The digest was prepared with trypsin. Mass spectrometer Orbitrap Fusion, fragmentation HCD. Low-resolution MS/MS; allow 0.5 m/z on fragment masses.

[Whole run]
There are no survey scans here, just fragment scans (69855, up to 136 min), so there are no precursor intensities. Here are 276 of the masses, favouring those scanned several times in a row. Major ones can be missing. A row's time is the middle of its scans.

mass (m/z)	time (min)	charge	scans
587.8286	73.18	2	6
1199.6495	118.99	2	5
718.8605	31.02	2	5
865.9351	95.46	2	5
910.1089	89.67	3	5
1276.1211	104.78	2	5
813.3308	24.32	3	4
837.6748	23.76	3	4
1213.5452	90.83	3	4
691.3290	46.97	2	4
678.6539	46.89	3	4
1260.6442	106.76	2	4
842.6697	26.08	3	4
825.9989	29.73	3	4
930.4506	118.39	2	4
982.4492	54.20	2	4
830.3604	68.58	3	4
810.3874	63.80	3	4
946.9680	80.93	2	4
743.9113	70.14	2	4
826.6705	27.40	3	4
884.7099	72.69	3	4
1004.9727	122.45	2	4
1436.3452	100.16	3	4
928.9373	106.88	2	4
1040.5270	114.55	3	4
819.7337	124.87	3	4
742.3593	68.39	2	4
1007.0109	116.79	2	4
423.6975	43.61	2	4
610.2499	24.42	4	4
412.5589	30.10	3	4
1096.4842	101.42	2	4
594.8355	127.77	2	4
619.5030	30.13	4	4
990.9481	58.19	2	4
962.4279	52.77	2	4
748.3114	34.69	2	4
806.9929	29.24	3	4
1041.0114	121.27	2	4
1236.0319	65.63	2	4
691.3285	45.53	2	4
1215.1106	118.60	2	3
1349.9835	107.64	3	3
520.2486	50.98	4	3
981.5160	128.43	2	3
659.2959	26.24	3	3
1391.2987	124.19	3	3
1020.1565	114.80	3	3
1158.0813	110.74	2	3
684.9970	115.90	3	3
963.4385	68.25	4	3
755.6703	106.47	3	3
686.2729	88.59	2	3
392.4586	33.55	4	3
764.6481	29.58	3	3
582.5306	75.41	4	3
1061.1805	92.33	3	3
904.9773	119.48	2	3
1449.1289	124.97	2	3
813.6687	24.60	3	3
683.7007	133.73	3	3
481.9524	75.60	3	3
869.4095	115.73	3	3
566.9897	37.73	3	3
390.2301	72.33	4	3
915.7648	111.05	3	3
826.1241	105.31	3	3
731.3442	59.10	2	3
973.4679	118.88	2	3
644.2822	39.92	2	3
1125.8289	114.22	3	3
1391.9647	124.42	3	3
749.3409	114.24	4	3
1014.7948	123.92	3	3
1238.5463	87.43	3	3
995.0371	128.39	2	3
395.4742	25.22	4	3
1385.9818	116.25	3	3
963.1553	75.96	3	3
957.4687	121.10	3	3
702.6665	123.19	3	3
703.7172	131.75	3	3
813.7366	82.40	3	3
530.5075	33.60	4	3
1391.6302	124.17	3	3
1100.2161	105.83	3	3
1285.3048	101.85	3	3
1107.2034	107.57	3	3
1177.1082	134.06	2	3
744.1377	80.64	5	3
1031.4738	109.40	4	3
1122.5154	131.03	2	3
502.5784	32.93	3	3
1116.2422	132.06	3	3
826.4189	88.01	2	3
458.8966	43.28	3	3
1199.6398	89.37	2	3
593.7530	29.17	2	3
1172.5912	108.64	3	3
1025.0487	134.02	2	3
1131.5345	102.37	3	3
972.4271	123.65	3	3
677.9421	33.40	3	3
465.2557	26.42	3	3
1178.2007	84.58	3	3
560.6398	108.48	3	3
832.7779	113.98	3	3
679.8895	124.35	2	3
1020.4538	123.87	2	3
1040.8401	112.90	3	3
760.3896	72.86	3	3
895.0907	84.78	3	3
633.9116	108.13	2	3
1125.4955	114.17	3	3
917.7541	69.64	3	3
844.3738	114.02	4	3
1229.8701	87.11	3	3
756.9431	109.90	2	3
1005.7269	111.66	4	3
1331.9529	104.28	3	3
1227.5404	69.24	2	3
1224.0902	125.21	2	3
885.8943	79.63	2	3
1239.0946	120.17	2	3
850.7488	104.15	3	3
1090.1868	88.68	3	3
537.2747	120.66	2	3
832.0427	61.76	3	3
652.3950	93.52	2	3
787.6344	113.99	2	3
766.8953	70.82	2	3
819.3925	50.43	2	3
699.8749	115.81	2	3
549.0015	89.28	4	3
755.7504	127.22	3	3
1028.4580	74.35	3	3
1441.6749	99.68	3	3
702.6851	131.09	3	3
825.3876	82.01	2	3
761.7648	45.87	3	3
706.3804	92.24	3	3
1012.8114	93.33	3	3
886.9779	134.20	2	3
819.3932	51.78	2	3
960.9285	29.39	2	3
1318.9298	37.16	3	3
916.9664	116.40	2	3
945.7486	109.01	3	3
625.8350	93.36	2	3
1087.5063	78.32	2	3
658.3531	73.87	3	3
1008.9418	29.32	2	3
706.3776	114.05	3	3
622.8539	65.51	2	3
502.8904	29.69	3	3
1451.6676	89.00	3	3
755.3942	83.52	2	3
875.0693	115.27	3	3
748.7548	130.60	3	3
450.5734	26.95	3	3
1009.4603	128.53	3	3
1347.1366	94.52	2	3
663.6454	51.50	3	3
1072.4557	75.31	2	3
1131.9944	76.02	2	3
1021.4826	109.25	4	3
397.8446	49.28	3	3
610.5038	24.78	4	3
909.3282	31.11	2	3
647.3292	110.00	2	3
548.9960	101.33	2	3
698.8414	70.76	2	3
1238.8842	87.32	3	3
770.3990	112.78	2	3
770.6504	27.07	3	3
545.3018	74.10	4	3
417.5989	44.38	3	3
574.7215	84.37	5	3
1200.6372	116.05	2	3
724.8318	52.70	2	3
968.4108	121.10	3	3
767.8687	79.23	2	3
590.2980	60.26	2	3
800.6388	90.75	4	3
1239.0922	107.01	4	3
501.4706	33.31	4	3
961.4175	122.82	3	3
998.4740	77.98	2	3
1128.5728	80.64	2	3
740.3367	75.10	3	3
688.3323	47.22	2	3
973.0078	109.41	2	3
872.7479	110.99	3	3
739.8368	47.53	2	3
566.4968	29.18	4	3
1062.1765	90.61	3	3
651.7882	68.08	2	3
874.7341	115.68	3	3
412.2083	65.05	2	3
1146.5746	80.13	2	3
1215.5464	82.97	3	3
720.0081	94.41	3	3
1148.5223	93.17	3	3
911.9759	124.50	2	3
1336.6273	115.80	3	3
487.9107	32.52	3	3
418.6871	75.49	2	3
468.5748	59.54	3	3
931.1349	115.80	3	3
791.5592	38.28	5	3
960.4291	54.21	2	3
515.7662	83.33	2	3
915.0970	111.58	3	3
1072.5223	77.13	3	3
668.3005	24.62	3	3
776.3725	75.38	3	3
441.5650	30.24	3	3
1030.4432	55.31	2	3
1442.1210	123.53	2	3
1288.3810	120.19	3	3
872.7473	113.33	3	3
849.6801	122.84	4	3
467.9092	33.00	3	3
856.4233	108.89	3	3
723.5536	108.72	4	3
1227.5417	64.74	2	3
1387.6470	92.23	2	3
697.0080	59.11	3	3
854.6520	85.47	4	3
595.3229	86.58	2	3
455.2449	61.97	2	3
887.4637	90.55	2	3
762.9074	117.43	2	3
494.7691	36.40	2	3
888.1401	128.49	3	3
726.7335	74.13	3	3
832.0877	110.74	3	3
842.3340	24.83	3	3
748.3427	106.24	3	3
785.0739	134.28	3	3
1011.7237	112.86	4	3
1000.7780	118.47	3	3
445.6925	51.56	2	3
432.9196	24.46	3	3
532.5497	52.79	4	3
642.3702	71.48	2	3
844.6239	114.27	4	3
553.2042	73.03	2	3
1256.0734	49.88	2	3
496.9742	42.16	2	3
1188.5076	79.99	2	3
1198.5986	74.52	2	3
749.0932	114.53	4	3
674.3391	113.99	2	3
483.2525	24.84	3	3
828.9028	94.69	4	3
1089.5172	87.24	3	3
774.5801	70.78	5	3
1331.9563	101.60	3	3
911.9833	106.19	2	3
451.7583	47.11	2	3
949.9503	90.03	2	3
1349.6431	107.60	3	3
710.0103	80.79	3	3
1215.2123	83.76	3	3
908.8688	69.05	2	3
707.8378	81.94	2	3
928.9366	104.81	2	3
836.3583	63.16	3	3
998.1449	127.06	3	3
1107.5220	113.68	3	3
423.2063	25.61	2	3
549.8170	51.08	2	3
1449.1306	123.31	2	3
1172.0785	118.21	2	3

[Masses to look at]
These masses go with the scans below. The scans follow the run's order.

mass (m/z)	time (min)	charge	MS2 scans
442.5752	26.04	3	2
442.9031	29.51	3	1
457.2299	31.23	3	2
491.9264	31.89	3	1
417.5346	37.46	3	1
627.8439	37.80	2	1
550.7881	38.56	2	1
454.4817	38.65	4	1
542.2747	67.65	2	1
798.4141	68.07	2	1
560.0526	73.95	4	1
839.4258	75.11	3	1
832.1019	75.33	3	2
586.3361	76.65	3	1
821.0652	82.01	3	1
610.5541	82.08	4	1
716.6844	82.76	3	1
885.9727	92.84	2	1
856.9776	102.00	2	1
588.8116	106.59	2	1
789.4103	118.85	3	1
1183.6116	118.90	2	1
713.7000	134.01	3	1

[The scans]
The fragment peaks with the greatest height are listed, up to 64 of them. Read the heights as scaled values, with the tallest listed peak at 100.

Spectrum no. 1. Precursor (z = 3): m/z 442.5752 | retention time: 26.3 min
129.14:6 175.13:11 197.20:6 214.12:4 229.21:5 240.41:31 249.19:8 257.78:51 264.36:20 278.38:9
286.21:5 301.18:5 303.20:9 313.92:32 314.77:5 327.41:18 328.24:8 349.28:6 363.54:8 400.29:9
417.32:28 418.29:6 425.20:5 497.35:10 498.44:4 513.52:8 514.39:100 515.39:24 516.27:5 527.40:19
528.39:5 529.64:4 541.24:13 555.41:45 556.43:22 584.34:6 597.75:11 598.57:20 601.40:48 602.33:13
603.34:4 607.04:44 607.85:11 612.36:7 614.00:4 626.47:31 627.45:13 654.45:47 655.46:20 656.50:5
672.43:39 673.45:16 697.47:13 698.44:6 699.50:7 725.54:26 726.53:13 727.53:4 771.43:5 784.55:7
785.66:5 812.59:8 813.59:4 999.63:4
Explained peaks:
175.13	y1 +R
303.20	y2 +Q
417.32	y3 +N
514.39	y4 +P
257.78	y4^2
601.40	y5 +S
672.43	y6 +A
771.43	y7 +V
999.63	y9 +PM
607.04	y11^2 +GR
327.41	b3 +IGR
555.41	b5 +PM
278.38	b5^2
654.45	b6 +V
725.54	b7 +A
363.54	b7^2
812.59	b8 +S
286.21	y2-17
400.29	y3-17
497.35	y4-17
584.34	y5-17
527.40	a5
418.29	y3 13C
498.44	y4-17 13C
515.39	y4 13C
556.43	b5 13C
602.33	y5 13C
655.46	b6 13C
673.45	y6 13C
726.53	b7 13C
813.59	b8 13C
Ranked matches:
- IGRPMVASPNQR (confidence 99%)

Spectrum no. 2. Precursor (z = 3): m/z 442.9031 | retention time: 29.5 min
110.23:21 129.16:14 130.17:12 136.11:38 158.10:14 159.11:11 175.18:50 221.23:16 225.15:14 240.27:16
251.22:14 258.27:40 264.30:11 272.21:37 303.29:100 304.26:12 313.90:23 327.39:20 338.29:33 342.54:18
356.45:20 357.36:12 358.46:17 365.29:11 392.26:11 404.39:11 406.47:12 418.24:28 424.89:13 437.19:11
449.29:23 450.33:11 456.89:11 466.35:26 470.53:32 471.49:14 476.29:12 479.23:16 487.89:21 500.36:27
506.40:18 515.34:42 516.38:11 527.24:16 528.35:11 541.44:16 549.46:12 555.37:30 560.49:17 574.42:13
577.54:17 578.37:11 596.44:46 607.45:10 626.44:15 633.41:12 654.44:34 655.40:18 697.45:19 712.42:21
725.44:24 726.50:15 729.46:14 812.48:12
Relative to scan 1, this peptide measures about 0.98 Da heavier. Recurring here: scan 1's b5, b6, b7, b8, y1, y2, y4^2 and y11^2.
Explained peaks:
175.18	y1 +R
303.29	y2 +Q
418.24	y3 +N[Deamidated]
515.34	y4 +P
258.27	y4^2
607.45	y11^2
555.37	b5
654.44	b6 +V
725.44	b7 +A
812.48	b8 +S
437.19	parent-18^3
516.38	y4 13C
655.40	b6 13C
726.50	b7 13C
Ranked matches:
- IGRPMVASPN[Deamidated]QR (confidence 90%)
- IGRPMVASPNQ[Deamidated]R (confidence 10%)
The fragments leave the site open.

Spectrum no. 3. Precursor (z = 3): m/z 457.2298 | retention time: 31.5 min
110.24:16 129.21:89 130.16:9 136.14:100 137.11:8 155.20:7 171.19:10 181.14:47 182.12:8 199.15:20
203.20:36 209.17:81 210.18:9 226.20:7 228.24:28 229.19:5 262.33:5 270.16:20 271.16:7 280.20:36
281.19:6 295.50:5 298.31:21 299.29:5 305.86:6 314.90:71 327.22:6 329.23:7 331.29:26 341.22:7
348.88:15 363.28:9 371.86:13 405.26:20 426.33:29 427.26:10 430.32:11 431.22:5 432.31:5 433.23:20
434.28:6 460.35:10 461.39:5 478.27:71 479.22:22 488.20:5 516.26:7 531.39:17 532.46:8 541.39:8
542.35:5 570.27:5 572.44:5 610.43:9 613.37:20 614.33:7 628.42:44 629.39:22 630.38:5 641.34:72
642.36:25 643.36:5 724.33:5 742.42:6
Explained peaks:
203.20	y2 +PS
331.29	y3 +K
430.32	y4 +V
531.39	y5 +T
628.42	y6 +P
314.90	y6^2
209.17	b2 +HA
363.28	b4 +PG
478.27	b5 +D
641.34	b6 +Y
742.42	b7 +T
371.86	b7^2
610.43	y6-18
460.35	b5-18
724.33	b7-18
181.14	a2
136.14	Imm-Y
479.22	b5 13C
629.39	y6 13C
642.36	b6 13C
Ranked matches:
- HAPGDYTPTVKPS (confidence 99%)

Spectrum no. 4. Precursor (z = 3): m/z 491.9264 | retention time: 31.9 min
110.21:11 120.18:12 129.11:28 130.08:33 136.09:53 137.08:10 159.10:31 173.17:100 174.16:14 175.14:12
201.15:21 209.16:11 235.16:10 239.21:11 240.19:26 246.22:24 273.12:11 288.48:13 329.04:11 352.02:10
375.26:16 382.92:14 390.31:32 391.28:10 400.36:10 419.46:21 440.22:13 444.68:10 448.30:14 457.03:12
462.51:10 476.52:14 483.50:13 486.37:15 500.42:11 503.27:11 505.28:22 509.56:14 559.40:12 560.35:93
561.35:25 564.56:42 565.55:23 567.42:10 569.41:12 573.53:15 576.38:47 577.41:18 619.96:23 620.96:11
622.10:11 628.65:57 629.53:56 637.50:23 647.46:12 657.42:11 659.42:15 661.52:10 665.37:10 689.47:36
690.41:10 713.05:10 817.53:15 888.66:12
Explained peaks:
390.31	y3 +SRK
505.28	y4 +D
576.38	y5 +A
689.47	y6 +I
817.53	y7 +Q
509.56	y9^2 +EA
573.53	y10^2 +Q
637.50	y11^2 +Q
201.15	b2 +SL
657.42	b6
129.11	y1-18
440.22	b4-17
173.17	a2
391.28	y3 13C
577.41	y5 13C
690.41	y6 13C
Ranked matches:
- SLQQEAQIADSRK (confidence 99%)

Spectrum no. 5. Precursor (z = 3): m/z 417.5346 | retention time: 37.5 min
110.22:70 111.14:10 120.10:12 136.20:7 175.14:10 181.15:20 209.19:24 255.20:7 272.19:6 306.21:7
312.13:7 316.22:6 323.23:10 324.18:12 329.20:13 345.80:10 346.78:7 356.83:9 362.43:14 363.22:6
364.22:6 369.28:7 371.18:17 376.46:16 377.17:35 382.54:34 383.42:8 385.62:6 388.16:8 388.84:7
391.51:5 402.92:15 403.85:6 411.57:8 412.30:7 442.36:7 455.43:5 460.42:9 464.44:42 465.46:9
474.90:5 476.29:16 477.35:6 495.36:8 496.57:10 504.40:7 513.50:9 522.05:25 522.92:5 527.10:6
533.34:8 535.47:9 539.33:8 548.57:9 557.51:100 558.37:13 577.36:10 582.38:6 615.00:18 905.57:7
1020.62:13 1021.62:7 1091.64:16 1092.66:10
Explained peaks: -
Ranked matches: none found

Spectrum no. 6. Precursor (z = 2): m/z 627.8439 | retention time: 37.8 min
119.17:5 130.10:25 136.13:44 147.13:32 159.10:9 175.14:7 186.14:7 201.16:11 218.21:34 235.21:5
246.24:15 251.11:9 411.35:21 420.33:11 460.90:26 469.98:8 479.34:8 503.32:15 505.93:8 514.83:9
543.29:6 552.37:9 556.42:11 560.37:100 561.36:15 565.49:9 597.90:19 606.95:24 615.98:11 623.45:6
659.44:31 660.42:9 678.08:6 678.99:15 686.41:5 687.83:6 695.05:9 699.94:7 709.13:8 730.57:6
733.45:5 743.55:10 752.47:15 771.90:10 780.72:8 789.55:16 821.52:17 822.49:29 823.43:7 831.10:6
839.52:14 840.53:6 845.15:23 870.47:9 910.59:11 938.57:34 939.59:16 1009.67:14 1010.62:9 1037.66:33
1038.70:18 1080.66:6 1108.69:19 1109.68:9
Explained peaks:
147.13	y1 +Q
218.21	y2 +A
503.32	y5 +SVV
552.37	b5
623.45	b6 +A
752.47	b7 +E
839.52	b8 +S
420.33	b8^2
938.57	b9 +V
469.98	b9^2
1037.66	b10 +V
1108.69	b11 +A
130.10	y1-17
201.16	y2-17
686.41	y7-17
821.52	b8-18
822.49	b8-17
910.59	a9
1009.67	a10
823.43	b8-17 13C
840.53	b8 13C
939.59	b9 13C
1038.70	b10 13C
1109.68	b11 13C
Ranked matches:
- RQPAVAESVVAQ (confidence 99%)

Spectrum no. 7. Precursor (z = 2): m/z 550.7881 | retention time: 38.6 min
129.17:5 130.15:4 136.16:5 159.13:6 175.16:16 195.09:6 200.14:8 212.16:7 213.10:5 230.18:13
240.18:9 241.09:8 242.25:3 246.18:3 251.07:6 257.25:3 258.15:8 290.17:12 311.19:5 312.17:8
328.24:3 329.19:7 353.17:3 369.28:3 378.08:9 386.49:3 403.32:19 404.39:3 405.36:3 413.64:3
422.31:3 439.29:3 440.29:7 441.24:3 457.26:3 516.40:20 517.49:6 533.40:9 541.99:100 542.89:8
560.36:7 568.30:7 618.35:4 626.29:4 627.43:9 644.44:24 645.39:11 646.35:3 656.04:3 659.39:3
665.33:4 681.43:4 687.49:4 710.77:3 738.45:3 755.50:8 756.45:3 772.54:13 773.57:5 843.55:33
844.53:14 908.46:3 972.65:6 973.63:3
Explained peaks:
175.16	y1 +R
290.17	y2 +D
403.32	y3 +L
516.40	y4 +L
644.44	y5 +Q
772.54	y6 +Q
843.55	y7 +A
422.31	y7^2
972.65	y8 +E
258.15	b2 +QE
329.19	b3 +A
457.26	b4 +Q
627.43	y5-17
755.50	y6-17
240.18	b2-18
311.19	b3-18
312.17	b3-17
439.29	b4-18
440.29	b4-17
568.30	b5-17
681.43	b6-17
908.46	b8-18
230.18	a2
541.99	parent-18^2
404.39	y3 13C
441.24	b4-17 13C
517.49	y4 13C
645.39	y5 13C
756.45	y6-17 13C
773.57	y6 13C
844.53	y7 13C
973.63	y8 13C
Ranked matches:
- QEAQQLLDR (confidence 99%)

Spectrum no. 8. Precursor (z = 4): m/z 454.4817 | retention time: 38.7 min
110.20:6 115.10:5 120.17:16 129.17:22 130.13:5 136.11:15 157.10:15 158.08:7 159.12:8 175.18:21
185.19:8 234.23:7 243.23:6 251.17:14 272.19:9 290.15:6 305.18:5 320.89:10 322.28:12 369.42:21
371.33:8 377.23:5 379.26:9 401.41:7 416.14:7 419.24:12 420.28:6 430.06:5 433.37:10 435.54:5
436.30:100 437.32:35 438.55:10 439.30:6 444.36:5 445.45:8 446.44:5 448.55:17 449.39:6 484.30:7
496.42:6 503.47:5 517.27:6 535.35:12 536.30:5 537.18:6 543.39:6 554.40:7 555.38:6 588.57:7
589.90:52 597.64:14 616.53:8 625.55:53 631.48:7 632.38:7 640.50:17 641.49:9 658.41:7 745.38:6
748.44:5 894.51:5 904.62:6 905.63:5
Explained peaks:
175.18	y1 +R
322.28	y2 +F
379.26	y3 +G
436.30	y4 +G
535.35	y5 +V
369.42	y7^2 +DS
243.23	b2 +NK
748.44	b6
904.62	b8 +GV
496.42	b9^2 +S
597.64	b11^2 +SD
157.10	y1-18
305.18	y2-17
419.24	y4-17
120.17	Imm-F
136.11	Imm-Y
437.32	y4 13C
536.30	y5 13C
Ranked matches:
- NKDKYVGVSSDSVGGFR (confidence 99%)

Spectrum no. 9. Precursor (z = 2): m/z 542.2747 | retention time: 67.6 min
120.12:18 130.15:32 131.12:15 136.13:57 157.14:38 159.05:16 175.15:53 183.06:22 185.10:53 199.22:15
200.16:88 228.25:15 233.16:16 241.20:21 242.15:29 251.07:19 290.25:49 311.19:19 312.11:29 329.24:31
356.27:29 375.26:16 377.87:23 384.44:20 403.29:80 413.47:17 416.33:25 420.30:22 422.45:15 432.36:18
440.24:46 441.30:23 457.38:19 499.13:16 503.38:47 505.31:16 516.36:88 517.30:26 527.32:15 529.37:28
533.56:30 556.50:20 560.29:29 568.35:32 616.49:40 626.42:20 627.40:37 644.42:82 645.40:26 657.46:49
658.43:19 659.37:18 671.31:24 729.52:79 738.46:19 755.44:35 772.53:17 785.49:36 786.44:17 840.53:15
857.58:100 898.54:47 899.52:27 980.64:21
Compared with scan 7, this peptide measures about 17.03 Da lighter. Shared peaks include scan 7's y1, y2, y3, y4, y5, y6 and y7^2. Shifted by that mass: scan 7's b2 to 241.20, b3 to 312.11, b4 to 440.24.
Explained peaks:
175.15	y1 +R
290.25	y2 +D
403.29	y3 +L
516.36	y4 +L
644.42	y5 +Q
772.53	y6 +Q
422.45	y7^2 +A
241.20	b2 +[Gln->pyro-Glu]-QE
312.11	b3 +A
440.24	b4 +Q
568.35	b5 +Q
157.14	y1-18
626.42	y5-18
533.56	parent-18^2
517.30	y4 13C
645.40	y5 13C
Ranked matches:
- [Gln->pyro-Glu]-QEAQQLLDR (confidence 99%)

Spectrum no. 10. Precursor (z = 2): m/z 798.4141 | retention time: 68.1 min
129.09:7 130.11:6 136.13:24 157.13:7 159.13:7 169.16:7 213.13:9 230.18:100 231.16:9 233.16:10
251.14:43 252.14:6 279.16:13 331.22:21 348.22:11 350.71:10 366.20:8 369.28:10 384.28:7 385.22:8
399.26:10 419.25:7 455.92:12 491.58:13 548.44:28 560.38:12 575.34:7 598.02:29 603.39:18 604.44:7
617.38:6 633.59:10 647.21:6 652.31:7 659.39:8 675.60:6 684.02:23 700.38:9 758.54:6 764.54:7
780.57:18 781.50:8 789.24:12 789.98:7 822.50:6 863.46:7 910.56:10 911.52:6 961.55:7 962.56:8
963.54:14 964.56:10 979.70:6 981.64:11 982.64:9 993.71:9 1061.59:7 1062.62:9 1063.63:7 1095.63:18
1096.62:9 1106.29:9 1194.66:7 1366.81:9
Explained peaks:
230.18	y2 +PN
331.22	y3 +T
993.71	y10
369.28	b3 +RPD
603.39	b5 +YA
700.38	b6 +P
399.26	b7^2 +P
910.56	b8 +L
455.92	b8^2
981.64	b9 +A
1095.63	b10 +N
548.44	b10^2
1194.66	b11 +V
598.02	b11^2
633.59	b12^2 +A
1366.81	b13 +T
684.02	b13^2
213.13	y2-17
384.28	y4-18
385.22	y4-17
963.54	b9-18
129.09	a1
575.34	a5
136.13	Imm-Y
604.44	b5 13C
911.52	b8 13C
982.64	b9 13C
1096.62	b10 13C
Ranked matches:
- RPDYAPPLANVATPN (confidence 99%)

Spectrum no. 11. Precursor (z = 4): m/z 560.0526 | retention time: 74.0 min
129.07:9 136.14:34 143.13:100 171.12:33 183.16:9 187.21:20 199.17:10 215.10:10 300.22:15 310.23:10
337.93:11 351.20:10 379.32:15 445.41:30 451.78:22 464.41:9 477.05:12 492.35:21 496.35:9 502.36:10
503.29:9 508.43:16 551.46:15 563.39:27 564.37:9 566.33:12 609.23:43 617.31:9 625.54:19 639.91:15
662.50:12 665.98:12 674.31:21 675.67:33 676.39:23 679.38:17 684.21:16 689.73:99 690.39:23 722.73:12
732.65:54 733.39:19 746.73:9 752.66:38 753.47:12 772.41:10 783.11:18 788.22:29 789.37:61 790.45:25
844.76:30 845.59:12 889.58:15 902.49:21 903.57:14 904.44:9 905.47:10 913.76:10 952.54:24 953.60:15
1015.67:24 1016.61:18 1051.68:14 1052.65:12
Explained peaks:
503.29	y4
617.31	y5 +N
674.31	y6 +G
789.37	y7 +D
902.49	y8 +I
451.78	y8^2
1015.67	y9 +L
508.43	y9^2
752.66	y13^2
788.22	y14^2 +A
844.76	y15^2 +I
609.23	y16^3 +H
689.73	y19^3 +AGL
722.73	y20^3 +V
171.12	b2 +AV
662.50	b7
733.39	b8 +A
129.07	y1-18
143.13	a2
136.14	Imm-Y
790.45	y7 13C
903.57	y8 13C
1016.61	y9 13C
Ranked matches:
- AVAGLHIAPEYVLIDGNRCPK via the M+1 peak (confidence 90%)

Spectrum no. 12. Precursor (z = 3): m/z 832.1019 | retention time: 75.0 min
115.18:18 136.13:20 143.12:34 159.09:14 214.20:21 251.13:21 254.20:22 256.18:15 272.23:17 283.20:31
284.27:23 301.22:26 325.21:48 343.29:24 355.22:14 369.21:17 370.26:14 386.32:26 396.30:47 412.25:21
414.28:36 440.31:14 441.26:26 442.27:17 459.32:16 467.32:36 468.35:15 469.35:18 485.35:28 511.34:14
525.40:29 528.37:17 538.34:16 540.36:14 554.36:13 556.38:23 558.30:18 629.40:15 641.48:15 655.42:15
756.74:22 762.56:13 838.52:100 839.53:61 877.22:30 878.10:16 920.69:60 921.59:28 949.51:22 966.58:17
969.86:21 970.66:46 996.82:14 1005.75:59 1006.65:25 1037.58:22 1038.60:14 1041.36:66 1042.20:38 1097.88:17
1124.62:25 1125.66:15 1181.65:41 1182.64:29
Explained peaks:
284.27	y2 +HK
355.22	y3 +A
412.25	y4 +G
525.40	y5 +L
838.52	y8 +PTD
966.58	y9 +Q
1037.58	y10 +A
1124.62	y11 +S
1181.65	y12 +G
762.56	y16^2
877.22	y19^2 +GTA
920.69	y20^2 +S
1005.75	y22^2 +AV
1041.36	y23^2 +A
1097.88	y24^2 +L
143.12	b2 +AA
214.20	b3 +A
301.22	b4 +S
414.28	b5 +L
485.35	b6 +A
556.38	b7 +A
655.42	b8 +V
949.51	y9-17
283.20	b4-18
396.30	b5-18
467.32	b6-18
538.34	b7-18
115.18	a2
386.32	a5
528.37	a7
468.35	b6-18 13C
839.53	y8 13C
1038.60	y10 13C
1125.66	y11 13C
1182.64	y12 13C
Ranked matches:
- AAASLAAVSGTAAASLGSAQPTDLGAHK (confidence 99%)

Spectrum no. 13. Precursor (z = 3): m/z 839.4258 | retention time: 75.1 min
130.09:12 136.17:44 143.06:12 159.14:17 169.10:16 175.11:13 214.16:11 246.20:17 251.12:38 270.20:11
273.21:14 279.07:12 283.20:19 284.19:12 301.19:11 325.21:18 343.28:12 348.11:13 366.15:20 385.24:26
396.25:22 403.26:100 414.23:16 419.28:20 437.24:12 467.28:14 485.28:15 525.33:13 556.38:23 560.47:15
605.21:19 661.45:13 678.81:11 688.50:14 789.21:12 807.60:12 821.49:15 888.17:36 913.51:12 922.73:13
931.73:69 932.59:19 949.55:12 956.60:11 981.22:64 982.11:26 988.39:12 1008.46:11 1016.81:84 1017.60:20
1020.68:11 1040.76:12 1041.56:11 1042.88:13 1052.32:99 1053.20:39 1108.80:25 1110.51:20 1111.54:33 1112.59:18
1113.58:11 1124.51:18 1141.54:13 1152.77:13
Explained peaks:
525.33	y5
988.39	y9
888.17	y19^2
931.73	y20^2 +S
981.22	y21^2 +V
1016.81	y22^2 +A
1052.32	y23^2 +A
1108.80	y24^2 +L
143.06	b2 +AA
214.16	b3 +A
301.19	b4 +S
414.23	b5 +L
485.28	b6 +A
556.38	b7 +A
130.09	y1-17
283.20	b4-18
396.25	b5-18
467.28	b6-18
Ranked matches:
- AAASLAAVSGTAAASLGSAQPTDLGAHK plus a sodium ion in place of a proton (+21.982 Da), site not determined (confidence 40%)

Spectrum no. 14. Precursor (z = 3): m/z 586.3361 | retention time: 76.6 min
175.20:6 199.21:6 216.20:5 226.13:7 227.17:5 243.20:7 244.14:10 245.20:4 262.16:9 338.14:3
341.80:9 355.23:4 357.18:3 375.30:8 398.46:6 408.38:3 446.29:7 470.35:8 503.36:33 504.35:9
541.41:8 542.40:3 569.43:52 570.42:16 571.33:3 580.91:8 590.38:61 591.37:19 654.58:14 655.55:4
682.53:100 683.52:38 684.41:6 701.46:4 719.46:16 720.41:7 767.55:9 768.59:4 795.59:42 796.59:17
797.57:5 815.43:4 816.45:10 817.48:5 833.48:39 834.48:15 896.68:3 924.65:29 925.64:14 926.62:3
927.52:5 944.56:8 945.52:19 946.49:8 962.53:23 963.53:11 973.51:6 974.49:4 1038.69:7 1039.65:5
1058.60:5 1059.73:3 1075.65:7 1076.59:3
Explained peaks:
175.20	y1 +R
262.16	y2 +S
375.30	y3 +L
446.29	y4 +A
503.36	y5 +G
590.38	y6 +S
719.46	y7 +E
833.48	y8 +N
962.53	y9 +E
1075.65	y10 +L
470.35	b4
569.43	b5 +V
682.53	b6 +L
341.80	b6^2
795.59	b7 +L
398.46	b7^2
924.65	b8 +E
1038.69	b9 +N
244.14	y2-18
701.46	y7-18
815.43	y8-18
816.45	y8-17
945.52	y9-17
1058.60	y10-17
541.41	a5
654.58	a6
767.55	a7
504.35	y5 13C
570.42	b5 13C
591.37	y6 13C
683.52	b6 13C
720.41	y7 13C
796.59	b7 13C
817.48	y8-17 13C
834.48	y8 13C
925.64	b8 13C
946.49	y9-17 13C
963.53	y9 13C
1039.65	b9 13C
1059.73	y10-17 13C
1076.59	y10 13C
Ranked matches:
- RILSVLLENESGALSR (confidence 99%)

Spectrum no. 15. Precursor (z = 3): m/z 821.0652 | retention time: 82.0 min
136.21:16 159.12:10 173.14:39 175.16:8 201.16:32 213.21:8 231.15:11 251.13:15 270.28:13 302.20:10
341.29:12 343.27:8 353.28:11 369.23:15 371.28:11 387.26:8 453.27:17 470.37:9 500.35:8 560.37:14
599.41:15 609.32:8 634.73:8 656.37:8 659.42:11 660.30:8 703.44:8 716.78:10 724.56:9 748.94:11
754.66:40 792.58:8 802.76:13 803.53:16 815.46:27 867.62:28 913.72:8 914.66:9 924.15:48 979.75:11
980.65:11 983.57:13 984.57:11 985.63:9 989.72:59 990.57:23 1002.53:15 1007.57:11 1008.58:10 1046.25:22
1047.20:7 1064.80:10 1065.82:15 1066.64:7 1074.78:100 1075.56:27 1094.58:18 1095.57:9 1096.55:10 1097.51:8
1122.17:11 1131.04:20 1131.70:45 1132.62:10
Explained peaks:
175.16	y1 +R
703.44	y6
1002.53	y9 +GNQ
634.73	y11^2 +HE
867.62	y15^2
924.15	y16^2 +I
989.72	y17^2 +M
1046.25	y18^2 +L
1074.78	y19^2 +G
1131.04	y20^2 +I
754.66	y20^3
201.16	b2 +SI
371.28	b4 +IG
599.41	y5-17
353.28	b4-18
173.14	a2
Ranked matches:
- SIIGLMIESNIHEGNQSSEQPR with a sodium ion in place of a proton (+21.982 Da) (unlocalised) (confidence 90%)

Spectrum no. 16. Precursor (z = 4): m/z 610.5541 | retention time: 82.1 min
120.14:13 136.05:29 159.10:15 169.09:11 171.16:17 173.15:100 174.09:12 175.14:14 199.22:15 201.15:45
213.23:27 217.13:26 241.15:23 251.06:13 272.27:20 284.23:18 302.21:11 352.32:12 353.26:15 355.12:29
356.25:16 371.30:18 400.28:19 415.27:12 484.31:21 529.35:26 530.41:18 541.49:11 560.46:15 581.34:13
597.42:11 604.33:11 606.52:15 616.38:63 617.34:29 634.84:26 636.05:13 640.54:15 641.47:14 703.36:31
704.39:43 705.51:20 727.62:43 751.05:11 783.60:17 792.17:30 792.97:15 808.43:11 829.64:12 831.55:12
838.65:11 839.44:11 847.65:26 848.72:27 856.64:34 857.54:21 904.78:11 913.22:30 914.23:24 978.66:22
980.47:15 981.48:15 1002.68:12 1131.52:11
Relative to scan 15, the neutral mass is about 21.99 Da lighter. Shared peaks include scan 15's b2, b4, y1, y6 and y11^2. Shifted by that mass, divided by the ion's charge: scan 15's y15^2 to 856.64, y16^2 to 913.22, y17^2 to 978.66.
Explained peaks:
175.14	y1 +R
272.27	y2 +P
400.28	y3 +Q
529.35	y4 +E
616.38	y5 +S
703.36	y6 +S
352.32	y6^2
831.55	y7 +Q
1131.52	y10 +EGN
634.84	y11^2 +H
792.17	y14^2 +SNI
856.64	y15^2 +E
913.22	y16^2 +I
978.66	y17^2 +M
201.15	b2 +SI
371.30	b4 +IG
484.31	b5 +L
353.26	b4-18
597.42	b6-18
173.15	a2
617.34	y5 13C
Ranked matches:
- SIIGLMIESNIHEGNQSSEQPR (confidence 99%)

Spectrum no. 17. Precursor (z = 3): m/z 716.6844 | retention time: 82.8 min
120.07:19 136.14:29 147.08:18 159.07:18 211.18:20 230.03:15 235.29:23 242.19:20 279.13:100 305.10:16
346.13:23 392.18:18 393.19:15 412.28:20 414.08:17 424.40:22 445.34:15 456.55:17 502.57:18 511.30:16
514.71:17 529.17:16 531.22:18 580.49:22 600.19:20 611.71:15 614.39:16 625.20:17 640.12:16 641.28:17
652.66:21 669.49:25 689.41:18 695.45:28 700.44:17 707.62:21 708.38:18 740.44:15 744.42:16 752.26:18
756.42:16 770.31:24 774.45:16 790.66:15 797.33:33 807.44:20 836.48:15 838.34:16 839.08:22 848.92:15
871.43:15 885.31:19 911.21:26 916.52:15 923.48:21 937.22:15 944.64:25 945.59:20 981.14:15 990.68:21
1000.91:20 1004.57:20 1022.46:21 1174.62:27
Explained peaks: -
Ranked matches: unassigned

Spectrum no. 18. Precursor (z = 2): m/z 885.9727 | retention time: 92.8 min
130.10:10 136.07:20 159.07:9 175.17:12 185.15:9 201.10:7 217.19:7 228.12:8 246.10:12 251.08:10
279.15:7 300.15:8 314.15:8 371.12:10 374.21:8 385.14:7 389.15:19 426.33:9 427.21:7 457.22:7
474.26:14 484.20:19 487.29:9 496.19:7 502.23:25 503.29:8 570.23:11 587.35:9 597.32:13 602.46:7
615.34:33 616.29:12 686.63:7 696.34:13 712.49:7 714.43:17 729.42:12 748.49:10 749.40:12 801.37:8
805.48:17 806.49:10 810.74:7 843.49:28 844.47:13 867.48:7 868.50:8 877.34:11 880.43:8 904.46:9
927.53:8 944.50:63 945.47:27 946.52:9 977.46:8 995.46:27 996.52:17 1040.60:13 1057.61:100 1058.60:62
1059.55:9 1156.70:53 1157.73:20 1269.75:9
Explained peaks:
175.17	y1 +R
246.10	y2 +A
374.21	y3 +Q
487.29	y4 +L
729.42	y7 +NGA
843.49	y8 +N
944.50	y9 +T
1057.61	y10 +L
1156.70	y11 +V
1269.75	y12 +L
389.15	b4
502.23	b5 +L
714.43	b7 +LV
228.12	y2-18
712.49	y7-17
927.53	y9-17
1040.60	y10-17
185.15	b2-18
314.15	b3-18
371.12	b4-18
484.20	b5-18
597.32	b6-18
696.34	b7-18
474.26	a5
587.35	a6
615.34	b6 or y6
877.34	parent-18^2
503.29	b5 13C
844.47	y8 13C
945.47	y9 13C
1058.60	y10 13C
1157.73	y11 13C
Ranked matches:
- DSEGLLVLTNNGALQAR (confidence 99%)

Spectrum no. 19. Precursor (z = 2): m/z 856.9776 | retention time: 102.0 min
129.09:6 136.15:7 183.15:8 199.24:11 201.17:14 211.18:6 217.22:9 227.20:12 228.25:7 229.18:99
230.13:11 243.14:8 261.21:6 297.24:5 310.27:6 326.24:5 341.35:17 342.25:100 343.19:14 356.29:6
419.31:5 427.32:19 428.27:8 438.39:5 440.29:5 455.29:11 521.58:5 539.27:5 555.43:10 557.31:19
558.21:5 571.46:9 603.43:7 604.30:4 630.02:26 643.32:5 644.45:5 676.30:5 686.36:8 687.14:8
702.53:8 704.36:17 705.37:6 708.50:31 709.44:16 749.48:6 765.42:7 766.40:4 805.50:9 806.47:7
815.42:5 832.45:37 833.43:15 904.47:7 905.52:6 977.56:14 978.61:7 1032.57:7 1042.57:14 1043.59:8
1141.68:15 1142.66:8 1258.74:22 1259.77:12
Explained peaks:
217.22	y2 +VV
427.32	y4 +PI
555.43	y5 +K
702.53	y6 +F
1032.57	y9 +NSE
1258.74	y11 +PE
630.02	y11^2
686.36	y12^2 +L
229.18	b2 +VE
342.25	b3 +L
455.29	b4 +L
199.24	y2-18
211.18	b2-18
201.17	a2
1259.77	y11 13C
Ranked matches:
- VELLPENSEFKPIVV (confidence 99%)

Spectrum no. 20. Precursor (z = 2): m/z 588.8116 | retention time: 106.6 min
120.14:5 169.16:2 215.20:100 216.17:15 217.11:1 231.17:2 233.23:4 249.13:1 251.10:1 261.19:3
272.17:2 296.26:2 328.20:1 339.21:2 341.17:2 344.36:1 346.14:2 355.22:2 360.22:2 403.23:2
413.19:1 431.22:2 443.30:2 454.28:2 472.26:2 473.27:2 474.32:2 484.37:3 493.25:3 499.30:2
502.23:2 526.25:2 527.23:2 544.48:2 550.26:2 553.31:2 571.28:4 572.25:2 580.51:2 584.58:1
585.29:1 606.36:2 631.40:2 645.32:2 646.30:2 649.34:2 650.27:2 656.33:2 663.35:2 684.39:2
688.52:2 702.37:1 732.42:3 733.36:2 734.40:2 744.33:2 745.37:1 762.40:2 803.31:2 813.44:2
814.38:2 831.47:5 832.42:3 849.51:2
Explained peaks:
215.20	y2 +PV
571.28	y6
261.19	b2 +IF
606.36	b5 +TED
553.31	y6-18
744.33	b7-18
831.47	b8-18
233.23	a2
120.14	Imm-F
572.25	y6 13C
745.37	b7-18 13C
832.42	b8-18 13C
Ranked matches:
- IFTEDGVSIPV (confidence 99%)

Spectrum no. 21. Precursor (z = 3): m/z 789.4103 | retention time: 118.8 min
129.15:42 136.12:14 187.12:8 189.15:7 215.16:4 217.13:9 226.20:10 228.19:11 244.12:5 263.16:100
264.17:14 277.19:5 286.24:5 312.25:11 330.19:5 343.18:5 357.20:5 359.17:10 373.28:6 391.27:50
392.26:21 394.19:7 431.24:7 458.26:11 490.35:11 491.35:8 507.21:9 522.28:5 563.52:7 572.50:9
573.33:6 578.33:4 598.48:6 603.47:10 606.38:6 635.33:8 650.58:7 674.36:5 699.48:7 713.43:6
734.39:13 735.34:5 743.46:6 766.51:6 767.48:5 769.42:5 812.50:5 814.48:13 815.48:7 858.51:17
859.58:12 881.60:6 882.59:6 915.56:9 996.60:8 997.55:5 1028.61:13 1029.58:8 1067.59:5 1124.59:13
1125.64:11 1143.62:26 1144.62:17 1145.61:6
Explained peaks:
263.16	y2 +PF
391.27	y3 +K
490.35	y4 +V
603.47	y5 +L
766.51	y6 +Y
881.60	y7 +D
996.60	y8 +D
1067.59	y9 +A
1124.59	y10 +G
217.13	b2 +DT
330.19	b3 +L
431.24	b4 +T
674.36	b6 +DK
858.51	b8 +IA
915.56	b9 +G
458.26	b9^2
1028.61	b10 +L
1143.62	b11 +D
572.50	b11^2
650.58	b13^2 +VG
743.46	b15^2 +AD
373.28	y3-18
312.25	b3-18
769.42	b7-18
189.15	a2
734.39	b15-18^2 or b21^3
136.12	Imm-Y
859.58	b8 13C
997.55	y8 13C
1029.58	b10 13C
1144.62	b11 13C
Ranked matches:
- DTLTDKIAGLDVGADDYLVKPF (confidence 99%)

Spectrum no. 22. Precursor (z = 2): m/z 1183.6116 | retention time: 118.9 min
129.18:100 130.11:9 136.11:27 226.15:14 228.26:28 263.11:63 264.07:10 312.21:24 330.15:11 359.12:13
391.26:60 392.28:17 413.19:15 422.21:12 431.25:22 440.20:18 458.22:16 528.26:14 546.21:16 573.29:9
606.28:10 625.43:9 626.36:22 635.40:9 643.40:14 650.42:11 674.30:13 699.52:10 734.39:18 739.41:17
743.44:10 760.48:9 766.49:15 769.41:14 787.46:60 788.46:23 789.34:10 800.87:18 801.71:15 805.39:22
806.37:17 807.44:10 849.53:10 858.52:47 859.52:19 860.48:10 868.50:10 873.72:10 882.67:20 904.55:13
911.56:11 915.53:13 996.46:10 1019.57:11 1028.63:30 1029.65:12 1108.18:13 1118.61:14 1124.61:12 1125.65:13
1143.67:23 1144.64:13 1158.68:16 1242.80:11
Same neutral mass as scan 21, at another charge and at about the same time. Recurring here: scan 21's b9, b10, b11, y2, y3, y6, y8 and y10.
Explained peaks:
263.11	y2 +PF
391.26	y3 +K
766.49	y6 +YLV
996.46	y8 +DD
1124.61	y10 +GA
330.15	b3 +DTL
431.25	b4 +T
546.21	b5 +D
674.30	b6 +K
787.46	b7 +I
858.52	b8 +A
915.53	b9 +G
1028.63	b10 +L
1143.67	b11 +D
1242.80	b12 +V
312.21	b3-18
413.19	b4-18
528.26	b5-18
769.41	b7-18
1125.65	b11-18
136.11	Imm-Y
392.28	y3 13C
788.46	b7 13C
859.52	b8 13C
1029.65	b10 13C
1144.64	b11 13C
Ranked matches:
- DTLTDKIAGLDVGADDYLVKPF (confidence 99%)

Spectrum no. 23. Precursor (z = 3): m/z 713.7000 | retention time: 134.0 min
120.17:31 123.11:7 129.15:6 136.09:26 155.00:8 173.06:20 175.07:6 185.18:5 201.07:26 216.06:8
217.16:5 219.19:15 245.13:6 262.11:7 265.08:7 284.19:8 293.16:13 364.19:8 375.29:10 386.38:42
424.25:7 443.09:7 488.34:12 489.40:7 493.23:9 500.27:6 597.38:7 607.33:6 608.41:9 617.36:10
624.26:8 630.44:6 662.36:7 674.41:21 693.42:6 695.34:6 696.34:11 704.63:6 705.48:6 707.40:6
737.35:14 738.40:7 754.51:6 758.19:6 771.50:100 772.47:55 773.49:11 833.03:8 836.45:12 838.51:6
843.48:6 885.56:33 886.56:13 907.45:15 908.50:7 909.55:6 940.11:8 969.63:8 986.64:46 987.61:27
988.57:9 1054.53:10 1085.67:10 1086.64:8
Explained peaks:
175.07	y1 +R
262.11	y2 +S
375.29	y3 +L
488.34	y4 +I
617.36	y5 +E
674.41	y6 +G
771.50	y7 +P
386.38	y7^2
885.56	y8 +N
986.64	y9 +T
1085.67	y10 +V
201.07	b2 +AE
364.19	b3 +Y
493.23	b4 +E
624.26	b5 +M
737.35	b6 +L
836.45	b7 +V
907.45	b8 +A
1054.53	b9 +F
245.13	y2-17
754.51	y7-17
173.06	a2
120.17	Imm-F
136.09	Imm-Y
738.40	b6 13C
772.47	y7 13C
886.56	y8 13C
908.50	b8 13C
987.61	y9 13C
1086.64	y10 13C
Ranked matches:
- AEYEMLVAFVTNPGEILSR (confidence 99%)

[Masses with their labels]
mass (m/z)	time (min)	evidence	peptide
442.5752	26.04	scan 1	IGRPMVASPNQR
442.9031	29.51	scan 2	IGRPMVASPN[Deamidated]QR (site uncertain)
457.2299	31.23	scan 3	HAPGDYTPTVKPS
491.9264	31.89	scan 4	SLQQEAQIADSRK
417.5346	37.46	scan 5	not assigned
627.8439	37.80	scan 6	RQPAVAESVVAQ
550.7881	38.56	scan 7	QEAQQLLDR
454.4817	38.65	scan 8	NKDKYVGVSSDSVGGFR
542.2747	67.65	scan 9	[Gln->pyro-Glu]-QEAQQLLDR
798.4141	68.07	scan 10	RPDYAPPLANVATPN
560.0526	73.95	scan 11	AVAGLHIAPEYVLIDGNRCPK via the M+1 peak
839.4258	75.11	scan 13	AAASLAAVSGTAAASLGSAQPTDLGAHK with a sodium ion in place of a proton (+21.982 Da); the site is not settled (only a guess)
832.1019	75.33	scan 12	AAASLAAVSGTAAASLGSAQPTDLGAHK
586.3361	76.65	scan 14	RILSVLLENESGALSR
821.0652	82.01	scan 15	SIIGLMIESNIHEGNQSSEQPR with a sodium ion in place of a proton (+21.982 Da); the site is not settled
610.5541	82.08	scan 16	SIIGLMIESNIHEGNQSSEQPR
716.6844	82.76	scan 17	not assigned
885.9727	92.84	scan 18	DSEGLLVLTNNGALQAR
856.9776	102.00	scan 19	VELLPENSEFKPIVV
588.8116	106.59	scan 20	IFTEDGVSIPV
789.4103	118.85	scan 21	DTLTDKIAGLDVGADDYLVKPF
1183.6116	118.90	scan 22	DTLTDKIAGLDVGADDYLVKPF
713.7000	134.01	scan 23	AEYEMLVAFVTNPGEILSR